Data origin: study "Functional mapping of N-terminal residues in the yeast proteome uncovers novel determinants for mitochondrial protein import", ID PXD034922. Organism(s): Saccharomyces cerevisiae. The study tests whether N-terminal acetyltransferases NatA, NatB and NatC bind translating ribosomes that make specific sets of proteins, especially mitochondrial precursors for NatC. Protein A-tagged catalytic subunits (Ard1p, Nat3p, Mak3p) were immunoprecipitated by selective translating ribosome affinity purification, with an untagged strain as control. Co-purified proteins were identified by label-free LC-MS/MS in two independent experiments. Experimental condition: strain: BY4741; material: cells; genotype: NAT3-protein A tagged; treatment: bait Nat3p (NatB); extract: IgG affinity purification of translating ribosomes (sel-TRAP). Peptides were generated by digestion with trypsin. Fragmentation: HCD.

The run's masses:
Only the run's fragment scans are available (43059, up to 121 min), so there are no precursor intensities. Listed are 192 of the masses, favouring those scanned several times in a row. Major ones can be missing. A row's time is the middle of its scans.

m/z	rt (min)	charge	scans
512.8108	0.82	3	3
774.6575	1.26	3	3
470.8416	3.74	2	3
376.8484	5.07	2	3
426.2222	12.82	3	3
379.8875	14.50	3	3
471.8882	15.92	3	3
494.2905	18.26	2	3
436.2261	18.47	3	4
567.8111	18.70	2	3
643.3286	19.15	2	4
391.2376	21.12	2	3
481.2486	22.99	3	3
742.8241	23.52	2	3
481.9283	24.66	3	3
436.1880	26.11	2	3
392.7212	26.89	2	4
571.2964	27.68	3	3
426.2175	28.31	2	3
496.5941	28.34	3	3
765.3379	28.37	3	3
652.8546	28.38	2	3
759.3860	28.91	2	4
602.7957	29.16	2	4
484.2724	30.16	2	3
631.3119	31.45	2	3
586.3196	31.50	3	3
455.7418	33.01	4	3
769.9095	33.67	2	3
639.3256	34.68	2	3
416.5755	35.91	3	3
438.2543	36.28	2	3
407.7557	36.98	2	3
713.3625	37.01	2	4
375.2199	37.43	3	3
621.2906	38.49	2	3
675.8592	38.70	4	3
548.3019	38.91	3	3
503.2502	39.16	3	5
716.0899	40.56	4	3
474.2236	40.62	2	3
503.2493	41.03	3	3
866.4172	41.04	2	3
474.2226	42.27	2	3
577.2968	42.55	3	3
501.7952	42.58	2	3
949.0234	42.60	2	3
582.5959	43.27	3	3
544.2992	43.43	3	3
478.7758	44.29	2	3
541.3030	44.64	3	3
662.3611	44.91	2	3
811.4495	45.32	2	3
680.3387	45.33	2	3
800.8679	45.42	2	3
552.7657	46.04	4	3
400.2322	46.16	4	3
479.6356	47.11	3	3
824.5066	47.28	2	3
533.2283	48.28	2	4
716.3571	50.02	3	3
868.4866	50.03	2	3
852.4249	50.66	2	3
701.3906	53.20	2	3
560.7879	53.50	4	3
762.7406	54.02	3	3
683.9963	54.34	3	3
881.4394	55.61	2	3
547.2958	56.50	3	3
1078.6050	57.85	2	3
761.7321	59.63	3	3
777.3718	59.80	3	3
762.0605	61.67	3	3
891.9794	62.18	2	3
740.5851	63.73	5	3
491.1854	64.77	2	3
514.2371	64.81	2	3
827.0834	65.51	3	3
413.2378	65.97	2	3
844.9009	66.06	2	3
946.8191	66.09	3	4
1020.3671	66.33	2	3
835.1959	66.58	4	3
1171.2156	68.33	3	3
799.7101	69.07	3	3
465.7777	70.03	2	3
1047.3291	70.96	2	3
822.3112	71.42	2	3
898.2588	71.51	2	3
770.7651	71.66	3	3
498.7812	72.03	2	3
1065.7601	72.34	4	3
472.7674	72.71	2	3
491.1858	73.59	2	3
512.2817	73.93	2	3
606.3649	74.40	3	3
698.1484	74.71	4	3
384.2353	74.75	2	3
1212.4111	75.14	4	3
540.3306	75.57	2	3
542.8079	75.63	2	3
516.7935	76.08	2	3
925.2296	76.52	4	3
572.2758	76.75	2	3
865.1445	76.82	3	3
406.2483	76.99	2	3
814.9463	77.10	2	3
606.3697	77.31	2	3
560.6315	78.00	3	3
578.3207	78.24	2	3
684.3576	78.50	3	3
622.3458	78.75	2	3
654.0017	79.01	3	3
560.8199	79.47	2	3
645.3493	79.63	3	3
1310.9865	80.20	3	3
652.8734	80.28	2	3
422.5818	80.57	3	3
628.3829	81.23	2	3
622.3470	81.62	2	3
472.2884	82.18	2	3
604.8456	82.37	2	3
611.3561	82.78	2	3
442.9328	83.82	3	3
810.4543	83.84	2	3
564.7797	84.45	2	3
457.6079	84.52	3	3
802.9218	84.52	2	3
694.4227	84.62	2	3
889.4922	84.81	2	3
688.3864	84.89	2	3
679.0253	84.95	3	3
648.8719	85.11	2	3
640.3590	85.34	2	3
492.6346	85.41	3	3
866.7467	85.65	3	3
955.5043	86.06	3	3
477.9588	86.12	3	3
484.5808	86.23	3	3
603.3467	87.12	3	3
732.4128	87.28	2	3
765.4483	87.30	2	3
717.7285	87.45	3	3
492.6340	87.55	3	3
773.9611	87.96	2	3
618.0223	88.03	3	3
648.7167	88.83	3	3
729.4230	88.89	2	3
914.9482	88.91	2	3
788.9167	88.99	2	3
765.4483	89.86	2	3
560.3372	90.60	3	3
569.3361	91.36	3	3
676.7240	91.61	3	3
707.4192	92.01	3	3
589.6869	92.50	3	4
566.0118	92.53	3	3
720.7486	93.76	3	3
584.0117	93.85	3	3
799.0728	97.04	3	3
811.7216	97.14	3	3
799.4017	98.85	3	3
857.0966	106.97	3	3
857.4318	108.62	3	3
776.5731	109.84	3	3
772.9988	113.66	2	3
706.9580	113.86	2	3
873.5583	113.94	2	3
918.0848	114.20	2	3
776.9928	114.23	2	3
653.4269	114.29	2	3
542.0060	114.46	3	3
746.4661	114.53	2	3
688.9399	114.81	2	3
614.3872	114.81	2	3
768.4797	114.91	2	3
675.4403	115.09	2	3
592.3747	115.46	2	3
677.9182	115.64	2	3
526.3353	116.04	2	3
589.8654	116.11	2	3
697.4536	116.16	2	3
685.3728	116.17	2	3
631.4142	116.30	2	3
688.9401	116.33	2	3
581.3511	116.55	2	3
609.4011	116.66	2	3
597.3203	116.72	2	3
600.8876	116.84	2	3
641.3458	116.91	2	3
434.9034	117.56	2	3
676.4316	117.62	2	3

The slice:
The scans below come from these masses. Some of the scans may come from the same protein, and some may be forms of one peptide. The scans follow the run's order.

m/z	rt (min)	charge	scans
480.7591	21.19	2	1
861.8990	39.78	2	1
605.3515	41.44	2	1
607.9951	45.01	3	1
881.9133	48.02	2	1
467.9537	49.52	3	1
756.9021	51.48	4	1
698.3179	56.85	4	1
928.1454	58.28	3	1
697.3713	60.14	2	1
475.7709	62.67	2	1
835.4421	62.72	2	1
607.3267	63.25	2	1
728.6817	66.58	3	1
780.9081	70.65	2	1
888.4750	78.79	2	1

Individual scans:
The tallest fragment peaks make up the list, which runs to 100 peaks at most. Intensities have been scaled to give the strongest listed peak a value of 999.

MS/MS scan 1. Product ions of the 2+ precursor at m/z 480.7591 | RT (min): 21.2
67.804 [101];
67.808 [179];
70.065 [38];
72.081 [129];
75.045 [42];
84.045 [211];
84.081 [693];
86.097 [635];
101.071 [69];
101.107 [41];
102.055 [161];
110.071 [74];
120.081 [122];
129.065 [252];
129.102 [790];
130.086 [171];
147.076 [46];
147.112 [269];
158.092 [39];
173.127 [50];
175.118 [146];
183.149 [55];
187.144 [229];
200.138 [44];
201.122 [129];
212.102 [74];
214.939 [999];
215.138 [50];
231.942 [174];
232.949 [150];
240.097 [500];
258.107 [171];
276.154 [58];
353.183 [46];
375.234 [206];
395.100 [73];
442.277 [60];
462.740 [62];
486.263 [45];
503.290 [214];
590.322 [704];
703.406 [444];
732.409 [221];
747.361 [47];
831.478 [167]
Ion assignments: 84.05 [imm. E-H2O], 86.10 [imm. L/I], 101.07 [imm. Q], 102.06 [a1], 158.09 [y1-NH3], 175.12 [y1], 240.10 [b2-H2O], 258.11 [b2], 353.18 [b3-H2O], 375.23 [y3], 486.26 [y4-NH3], 503.29 [y4], 590.32 [y5], 703.41 [y6]
ID: EQLSQSLR
Probability: 98%
From: ATP-dependent RNA helicase DBP7 (DBP7, P36120)

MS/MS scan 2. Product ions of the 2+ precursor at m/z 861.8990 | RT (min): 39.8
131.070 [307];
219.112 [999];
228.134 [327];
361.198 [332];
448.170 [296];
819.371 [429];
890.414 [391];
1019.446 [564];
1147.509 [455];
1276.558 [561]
Ion assignments: 219.11 [b2], 228.13 [int(VQ)], 361.20 [y2], 819.37 [y6], 890.41 [y7], 1019.45 [y8], 1147.51 [y9], 1276.56 [y10]
ID: FAVQEQEAENNTWR isolated at M+1
Probability: 99%
From: Sister chromatid cohesion protein DCC1 (DCC1, P25559)

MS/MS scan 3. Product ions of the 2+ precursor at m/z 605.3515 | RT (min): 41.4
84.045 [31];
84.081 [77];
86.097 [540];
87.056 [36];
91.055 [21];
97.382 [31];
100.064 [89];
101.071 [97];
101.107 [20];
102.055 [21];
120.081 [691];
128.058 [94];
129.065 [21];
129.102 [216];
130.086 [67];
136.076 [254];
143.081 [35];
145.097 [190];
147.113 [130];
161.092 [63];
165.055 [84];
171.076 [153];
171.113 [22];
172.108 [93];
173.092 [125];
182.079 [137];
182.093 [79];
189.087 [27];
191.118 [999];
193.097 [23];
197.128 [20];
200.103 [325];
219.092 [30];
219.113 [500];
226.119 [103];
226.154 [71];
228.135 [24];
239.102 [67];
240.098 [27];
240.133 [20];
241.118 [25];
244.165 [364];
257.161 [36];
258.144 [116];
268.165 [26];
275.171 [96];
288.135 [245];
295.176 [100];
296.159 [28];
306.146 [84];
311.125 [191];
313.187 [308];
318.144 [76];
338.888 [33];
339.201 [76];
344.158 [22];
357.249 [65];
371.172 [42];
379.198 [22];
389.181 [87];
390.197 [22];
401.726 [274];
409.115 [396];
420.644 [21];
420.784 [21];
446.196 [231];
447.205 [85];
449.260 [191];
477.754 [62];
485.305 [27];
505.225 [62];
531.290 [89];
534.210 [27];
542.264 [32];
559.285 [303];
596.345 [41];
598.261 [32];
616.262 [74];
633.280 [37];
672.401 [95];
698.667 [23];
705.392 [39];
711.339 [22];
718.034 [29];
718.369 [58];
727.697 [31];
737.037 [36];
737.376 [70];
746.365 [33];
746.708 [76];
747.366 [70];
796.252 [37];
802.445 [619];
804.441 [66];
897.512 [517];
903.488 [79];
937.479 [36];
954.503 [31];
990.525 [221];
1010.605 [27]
Ion assignments: 84.05 [imm. Q-NH3], 84.08 [imm. K-NH3], 86.10 [imm. L/I], 87.06 [imm. N], 101.07 [a1], 101.11 [imm. K], 129.10 [y1-H2O], 130.09 [y1-NH3], 147.11 [y1], 172.11 [a2], 182.09 [b2-H2O], 200.10 [b2], 257.16 [y3-H2O], 258.14 [y3-NH3], 275.17 [y3], 295.18 [b3-H2O], 296.16 [b3-NH3], 313.19 [b3], 339.20 [int(IPQ)], 449.26 [y9++], 596.35 [precursor-H2O++], 672.40 [y7], 897.51 [y9], 1010.61 [y10]
ID: QAIPQIIGNAGK
Probability: 90%
From: ATP-dependent RNA helicase DBP7 (DBP7, P36120)

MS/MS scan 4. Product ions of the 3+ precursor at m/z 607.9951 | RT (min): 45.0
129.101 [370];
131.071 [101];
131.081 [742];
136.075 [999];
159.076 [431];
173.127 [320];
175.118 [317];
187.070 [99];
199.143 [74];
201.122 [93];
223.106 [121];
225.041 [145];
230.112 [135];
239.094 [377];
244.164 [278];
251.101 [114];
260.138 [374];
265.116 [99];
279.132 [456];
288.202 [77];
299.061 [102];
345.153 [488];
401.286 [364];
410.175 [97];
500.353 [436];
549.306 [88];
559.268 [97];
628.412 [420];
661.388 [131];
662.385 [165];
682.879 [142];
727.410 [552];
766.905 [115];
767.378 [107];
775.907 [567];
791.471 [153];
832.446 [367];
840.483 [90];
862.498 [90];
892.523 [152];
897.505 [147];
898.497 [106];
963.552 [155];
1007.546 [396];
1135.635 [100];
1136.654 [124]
Ion assignments: 131.08 [a2], 136.08 [imm. Y], 159.08 [b2], 175.12 [y1], 187.07 [int(GE)], 230.11 [int(TQ)], 244.16 [a3], 265.12 [int(TY)], 288.20 [y2], 401.29 [y3], 500.35 [y4], 559.27 [b6], 628.41 [y5], 682.88 [y11++], 766.91 [y13-H2O++], 775.91 [y13++], 791.47 [y6], 832.45 [y14++], 892.52 [y7], 1007.55 [y8], 1135.64 [y9]
ID: SALGETQKDTYQVLLR
Probability: 99%
From: Nucleolar GTP-binding protein 2 (NOG2, P53742)

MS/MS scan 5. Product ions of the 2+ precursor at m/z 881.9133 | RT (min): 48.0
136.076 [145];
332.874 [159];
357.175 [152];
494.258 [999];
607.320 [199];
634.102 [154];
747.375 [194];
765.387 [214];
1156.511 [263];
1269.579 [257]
Ion assignments: 136.08 [imm. Y], 357.18 [b3], 494.26 [y4], 607.32 [b5], 747.38 [b7-H2O], 765.39 [b7], 1156.51 [y10], 1269.58 [b11]
ID: [Acetyl]-SINLHSAPEYDPSYK
Probability: 90%
From: Sister chromatid cohesion protein DCC1 (DCC1, P25559)

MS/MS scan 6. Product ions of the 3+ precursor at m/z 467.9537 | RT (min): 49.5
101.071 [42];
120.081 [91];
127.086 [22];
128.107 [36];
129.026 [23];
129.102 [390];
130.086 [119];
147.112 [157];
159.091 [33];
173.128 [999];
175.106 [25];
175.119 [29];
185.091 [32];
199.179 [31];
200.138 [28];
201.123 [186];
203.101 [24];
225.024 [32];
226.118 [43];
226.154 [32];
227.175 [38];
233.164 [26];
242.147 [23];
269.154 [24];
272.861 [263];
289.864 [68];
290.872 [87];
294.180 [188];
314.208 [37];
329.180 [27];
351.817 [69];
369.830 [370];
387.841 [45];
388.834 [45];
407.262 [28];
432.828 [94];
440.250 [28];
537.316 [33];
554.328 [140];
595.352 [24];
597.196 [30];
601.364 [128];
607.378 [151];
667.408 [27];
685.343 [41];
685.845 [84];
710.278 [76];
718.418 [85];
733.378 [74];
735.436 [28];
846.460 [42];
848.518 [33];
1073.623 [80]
Ion assignments: 101.07 [imm. Q], 120.08 [imm. F], 129.10 [y1-H2O], 130.09 [y1-NH3], 147.11 [y1], 173.13 [a2], 199.18 [int(LL-CO)], 201.12 [b2], 226.12 [int(PQ)], 226.15 [int(KP)], 227.18 [int(LL)], 242.15 [int(QL)], 269.15 [b5-NH3++], 294.18 [y2], 314.21 [int(SLL)], 329.18 [int(LQS)], 407.26 [y3], 537.32 [y9++], 554.33 [b5], 601.36 [y10++], 607.38 [y5], 667.41 [b6], 735.44 [y6], 848.52 [y7], 1073.62 [y9]
ID: SIKPQLQSLLFK
Probability: 99%
From: ATP-dependent RNA helicase HCA4 (HCA4, P20448) (or a close relative)

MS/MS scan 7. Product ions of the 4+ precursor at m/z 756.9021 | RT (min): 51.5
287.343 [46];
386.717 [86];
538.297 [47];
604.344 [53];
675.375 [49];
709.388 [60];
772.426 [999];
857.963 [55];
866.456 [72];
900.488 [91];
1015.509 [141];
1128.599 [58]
Ion assignments: 386.72 [y8++], 538.30 [b10++], 604.34 [y6], 675.38 [y7], 709.39 [b14++], 772.43 [y8], 866.46 [b18-H2O++], 900.49 [y10], 1015.51 [y11], 1128.60 [y12]
ID: NKTELVHGPVTAGLGSSTFLDGAPASSAAIR
Probability: 90%
From: Protein PAL1 (PAL1, Q05518)

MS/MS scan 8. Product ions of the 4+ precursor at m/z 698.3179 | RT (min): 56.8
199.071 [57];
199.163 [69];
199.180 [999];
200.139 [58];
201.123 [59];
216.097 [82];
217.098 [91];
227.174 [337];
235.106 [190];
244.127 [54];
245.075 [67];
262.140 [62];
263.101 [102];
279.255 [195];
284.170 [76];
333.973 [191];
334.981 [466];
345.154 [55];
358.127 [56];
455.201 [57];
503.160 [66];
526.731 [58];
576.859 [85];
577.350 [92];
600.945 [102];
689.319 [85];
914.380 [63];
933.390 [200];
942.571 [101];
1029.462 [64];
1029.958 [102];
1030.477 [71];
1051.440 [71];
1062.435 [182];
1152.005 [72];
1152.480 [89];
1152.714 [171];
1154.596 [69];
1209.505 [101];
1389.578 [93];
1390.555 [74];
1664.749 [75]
Ion assignments: 199.18 [a2], 227.17 [b2], 284.17 [y2], 503.16 [int(EDEE)], 600.95 [y14+++], 689.32 [y5], 933.39 [y7], 1029.46 [y17++], 1029.96 [y17++ iso1], 1062.44 [y8]
ID: LIFDDEGEAHPVYELEDEEEFHK
Probability: 90%
From: ATP-dependent RNA helicase HCA4 (HCA4, P20448) (or a close relative)

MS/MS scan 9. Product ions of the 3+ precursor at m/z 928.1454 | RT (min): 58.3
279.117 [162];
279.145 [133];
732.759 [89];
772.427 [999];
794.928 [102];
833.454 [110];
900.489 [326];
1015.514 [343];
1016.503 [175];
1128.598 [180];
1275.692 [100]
Against scan 7, the neutral mass is about 242.16 Da lighter. Shared peaks include scan 7's y8, y10, y11 and y12.
Ion assignments: 772.43 [y8], 833.45 [b8], 900.49 [y10], 1015.51 [y11], 1128.60 [y12]
ID: TELVHGPVTAGLGSSTFLDGAPASSAAIR
Probability: 60%
From: Protein PAL1 (PAL1, Q05518), if the peptide is right

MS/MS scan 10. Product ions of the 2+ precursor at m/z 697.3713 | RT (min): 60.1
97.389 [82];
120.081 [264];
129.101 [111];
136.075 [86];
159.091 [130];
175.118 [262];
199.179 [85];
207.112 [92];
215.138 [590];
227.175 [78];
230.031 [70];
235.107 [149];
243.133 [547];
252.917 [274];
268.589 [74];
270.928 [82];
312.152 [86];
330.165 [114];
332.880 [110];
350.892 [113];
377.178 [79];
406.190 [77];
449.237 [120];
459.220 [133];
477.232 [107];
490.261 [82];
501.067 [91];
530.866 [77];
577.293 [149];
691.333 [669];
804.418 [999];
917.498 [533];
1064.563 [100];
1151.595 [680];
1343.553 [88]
Ion assignments: 120.08 [imm. F], 175.12 [y1], 199.18 [int(IL-CO)], 207.11 [int(SF-CO)], 215.14 [a2], 227.18 [int(IL)], 235.11 [int(SF)], 243.13 [b2], 312.15 [b3-H2O], 330.17 [b3], 377.18 [y3], 449.24 [a4], 459.22 [b4-H2O], 477.23 [b4], 490.26 [y4], 577.29 [y5], 691.33 [y6], 804.42 [y7], 917.50 [y8], 1064.56 [y9], 1151.60 [y10]
ID: LESFILNSISDR
Probability: 99%
From: Spindle pole component 29 (SPC29, P33419)

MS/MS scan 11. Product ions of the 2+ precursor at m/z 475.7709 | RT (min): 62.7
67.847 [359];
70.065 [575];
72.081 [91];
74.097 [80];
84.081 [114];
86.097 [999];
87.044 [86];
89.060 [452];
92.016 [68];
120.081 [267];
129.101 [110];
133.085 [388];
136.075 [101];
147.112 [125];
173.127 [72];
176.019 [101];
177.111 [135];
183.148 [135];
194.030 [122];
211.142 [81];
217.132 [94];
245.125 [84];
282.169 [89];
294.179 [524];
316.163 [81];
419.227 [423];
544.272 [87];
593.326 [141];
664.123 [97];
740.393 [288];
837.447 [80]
Ion assignments: 70.07 [imm. P], 84.08 [imm. K-NH3], 86.10 [imm. L/I], 120.08 [imm. F], 129.10 [y1-H2O], 147.11 [y1], 183.15 [a2], 211.14 [b2], 217.13 [int(PF-CO)], 245.13 [int(PF)], 294.18 [y2], 316.16 [int(PFA)], 419.23 [y7++], 544.27 [int(PFALD)], 593.33 [y5], 740.39 [y6], 837.45 [y7]
ID: LPFALDFK
Probability: 99%
From: ATP-dependent RNA helicase MRH4, mitochondrial (MRH4, P53166)

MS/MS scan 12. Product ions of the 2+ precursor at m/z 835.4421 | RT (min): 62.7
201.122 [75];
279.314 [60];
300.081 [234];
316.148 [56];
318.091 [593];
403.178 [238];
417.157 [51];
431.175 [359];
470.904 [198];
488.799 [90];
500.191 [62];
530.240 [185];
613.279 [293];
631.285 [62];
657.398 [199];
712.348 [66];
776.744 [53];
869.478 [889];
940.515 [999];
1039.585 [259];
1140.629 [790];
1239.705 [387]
Ion assignments: 201.12 [int(VT)], 300.08 [b3-H2O], 316.15 [int(SDI)], 318.09 [b3], 403.18 [a4], 431.18 [b4], 530.24 [b5], 613.28 [b6-H2O], 631.29 [b6], 657.40 [y5], 712.35 [b7-H2O], 869.48 [y7], 940.52 [y8], 1039.59 [y9], 1140.63 [y10], 1239.71 [y11]
ID: DSDIVTVAPDQLLQR
Probability: 99%
From: ATP-dependent RNA helicase DBP7 (DBP7, P36120)

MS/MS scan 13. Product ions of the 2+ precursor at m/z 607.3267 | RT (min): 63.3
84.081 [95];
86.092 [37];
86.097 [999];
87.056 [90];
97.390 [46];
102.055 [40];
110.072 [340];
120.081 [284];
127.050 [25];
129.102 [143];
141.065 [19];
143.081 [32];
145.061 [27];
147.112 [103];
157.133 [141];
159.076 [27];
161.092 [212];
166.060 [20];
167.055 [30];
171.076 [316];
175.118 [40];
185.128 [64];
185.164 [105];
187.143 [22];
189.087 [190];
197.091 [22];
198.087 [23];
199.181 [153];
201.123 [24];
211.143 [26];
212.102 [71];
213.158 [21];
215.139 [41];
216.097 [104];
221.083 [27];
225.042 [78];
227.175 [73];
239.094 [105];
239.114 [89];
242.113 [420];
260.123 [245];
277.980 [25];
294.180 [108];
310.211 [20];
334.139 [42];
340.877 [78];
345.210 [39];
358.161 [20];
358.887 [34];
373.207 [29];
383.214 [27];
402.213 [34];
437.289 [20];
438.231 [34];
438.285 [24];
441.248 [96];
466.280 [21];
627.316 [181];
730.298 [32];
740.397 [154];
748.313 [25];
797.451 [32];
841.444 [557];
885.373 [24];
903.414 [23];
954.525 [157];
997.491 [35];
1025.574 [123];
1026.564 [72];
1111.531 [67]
Ion assignments: 84.08 [imm. K-NH3], 86.10 [imm. L/I], 102.06 [imm. E], 120.08 [imm. F], 129.10 [y1-H2O], 141.07 [int(SA-H2O)], 147.11 [y1], 157.13 [int(AI-CO)], 159.08 [int(SA)], 161.09 [a2], 171.08 [b2-H2O], 185.13 [int(AI)], 187.14 [int(IT-CO)], 189.09 [b2], 215.14 [int(IT)], 242.11 [b3-H2O], 260.12 [b3], 294.18 [y2], 334.14 [int(GEF)], 345.21 [a4], 373.21 [b4], 441.25 [y3], 627.32 [y5], 740.40 [y6], 841.44 [y7], 954.53 [y8], 1025.57 [y9]
ID: TSAITLGEFFK
Probability: 99%
From: Nonsense-mediated mRNA decay protein 2 (NMD2, P38798)

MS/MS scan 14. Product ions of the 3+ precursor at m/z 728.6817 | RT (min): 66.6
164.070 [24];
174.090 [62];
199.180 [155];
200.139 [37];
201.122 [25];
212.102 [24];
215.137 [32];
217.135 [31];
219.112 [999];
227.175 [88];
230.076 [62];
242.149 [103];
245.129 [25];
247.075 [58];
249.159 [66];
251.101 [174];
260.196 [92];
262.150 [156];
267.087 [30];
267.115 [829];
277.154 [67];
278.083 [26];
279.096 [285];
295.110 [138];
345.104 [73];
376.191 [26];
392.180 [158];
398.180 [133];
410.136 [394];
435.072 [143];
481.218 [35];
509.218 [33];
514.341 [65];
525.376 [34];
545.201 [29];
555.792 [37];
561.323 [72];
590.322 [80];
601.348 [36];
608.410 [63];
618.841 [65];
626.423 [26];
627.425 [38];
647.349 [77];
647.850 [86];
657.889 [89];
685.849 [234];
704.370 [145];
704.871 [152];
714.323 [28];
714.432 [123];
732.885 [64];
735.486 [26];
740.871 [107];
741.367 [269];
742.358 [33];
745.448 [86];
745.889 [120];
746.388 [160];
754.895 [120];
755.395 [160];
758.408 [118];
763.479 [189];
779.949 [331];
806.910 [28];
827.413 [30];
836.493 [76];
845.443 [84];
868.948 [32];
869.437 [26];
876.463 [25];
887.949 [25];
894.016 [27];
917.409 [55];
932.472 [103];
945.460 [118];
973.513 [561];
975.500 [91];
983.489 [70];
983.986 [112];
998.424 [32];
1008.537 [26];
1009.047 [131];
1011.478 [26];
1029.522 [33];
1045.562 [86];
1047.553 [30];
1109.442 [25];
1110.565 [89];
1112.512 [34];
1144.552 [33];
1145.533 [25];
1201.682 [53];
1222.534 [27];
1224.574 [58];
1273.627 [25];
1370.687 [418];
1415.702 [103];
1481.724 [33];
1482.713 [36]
Ion assignments: 260.20 [y2], 267.12 [a2], 295.11 [b2], 392.18 [int(DYI)], 398.18 [int(PYH)], 410.14 [b3], 555.79 [y9++], 685.85 [y11++], 714.32 [int(PMGWEL)], 740.87 [y12-H2O++], 741.37 [y12-NH3++], 876.46 [y7], 887.95 [y14++], 945.46 [y15++], 973.51 [y8], 1110.57 [y9], 1273.63 [y10], 1370.69 [y11], 1481.72 [y12-NH3]
ID: YMDYIQPYHPMGWELLK
Probability: 99%
From: ATP-dependent RNA helicase DBP7 (DBP7, P36120)

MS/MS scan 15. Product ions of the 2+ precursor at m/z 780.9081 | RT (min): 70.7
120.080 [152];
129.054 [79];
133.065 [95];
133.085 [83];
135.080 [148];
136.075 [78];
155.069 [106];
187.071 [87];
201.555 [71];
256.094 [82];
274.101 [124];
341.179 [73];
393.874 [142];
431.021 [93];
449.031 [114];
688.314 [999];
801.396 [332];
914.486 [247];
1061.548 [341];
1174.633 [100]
Ion assignments: 120.08 [imm. F], 187.07 [b2], 256.09 [b3-H2O], 274.10 [b3], 688.31 [y6], 801.40 [y7], 914.49 [y8], 1061.55 [y9], 1174.63 [y10]
ID: GESLLFLLPGEEEK
Probability: 99%
From: ATP-dependent RNA helicase DBP7 (DBP7, P36120)

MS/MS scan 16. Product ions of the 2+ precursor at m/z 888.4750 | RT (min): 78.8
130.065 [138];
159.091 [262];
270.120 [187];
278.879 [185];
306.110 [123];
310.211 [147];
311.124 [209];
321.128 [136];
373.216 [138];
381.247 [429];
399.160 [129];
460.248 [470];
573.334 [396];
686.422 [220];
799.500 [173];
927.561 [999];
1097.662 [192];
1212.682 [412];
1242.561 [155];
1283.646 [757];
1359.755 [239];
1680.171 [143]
Ion assignments: 159.09 [imm. W], 270.12 [b2-H2O], 373.22 [y3], 399.16 [b3-H2O], 460.25 [y4], 573.33 [y5], 686.42 [y6], 799.50 [y7], 927.56 [y9], 1097.66 [y11], 1212.68 [y12], 1359.76 [y13]
ID: WTEFDGLGALIISPTR
Probability: 90%
From: ATP-dependent RNA helicase HCA4 (HCA4, P20448) (or a close relative)

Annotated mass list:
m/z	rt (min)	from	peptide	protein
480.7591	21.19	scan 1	EQLSQSLR	DBP7
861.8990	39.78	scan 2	FAVQEQEAENNTWR isolated at M+1	DCC1
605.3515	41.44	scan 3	QAIPQIIGNAGK	DBP7
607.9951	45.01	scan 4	SALGETQKDTYQVLLR	NOG2
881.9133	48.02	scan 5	[Acetyl]-SINLHSAPEYDPSYK	DCC1
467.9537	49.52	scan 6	SIKPQLQSLLFK	HCA4 (or a close relative)
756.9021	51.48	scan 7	NKTELVHGPVTAGLGSSTFLDGAPASSAAIR	PAL1
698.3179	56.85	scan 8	LIFDDEGEAHPVYELEDEEEFHK	HCA4 (or a close relative)
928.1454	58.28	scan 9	TELVHGPVTAGLGSSTFLDGAPASSAAIR (uncertain)	PAL1, if the peptide is right
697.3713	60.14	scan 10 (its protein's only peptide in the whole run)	LESFILNSISDR	SPC29 (rests on one peptide)
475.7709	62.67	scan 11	LPFALDFK	MRH4
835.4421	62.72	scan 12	DSDIVTVAPDQLLQR	DBP7
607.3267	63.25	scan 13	TSAITLGEFFK	NMD2
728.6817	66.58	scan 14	YMDYIQPYHPMGWELLK	DBP7
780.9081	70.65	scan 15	GESLLFLLPGEEEK	DBP7
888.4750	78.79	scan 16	WTEFDGLGALIISPTR	HCA4 (or a close relative)

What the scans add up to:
- Scans 1, 3, 12, 14 and 15: 5 peptides of ATP-dependent RNA helicase DBP7 (DBP7, P36120). These scans cover residues 173-184, 295-302, 379-393 and 561-591 of its 742 residues.
- Scans 2 and 5: 2 peptides of Sister chromatid cohesion protein DCC1 (DCC1, P25559). These scans cover residues 2-16 and 238-251 of its 380 residues.
- Scans 6, 8 and 16: 3 peptides of ATP-dependent RNA helicase HCA4 (HCA4, P20448). These scans cover residues 108-123, 428-439 and 612-634 of its 770 residues. Each could also come from a close relative.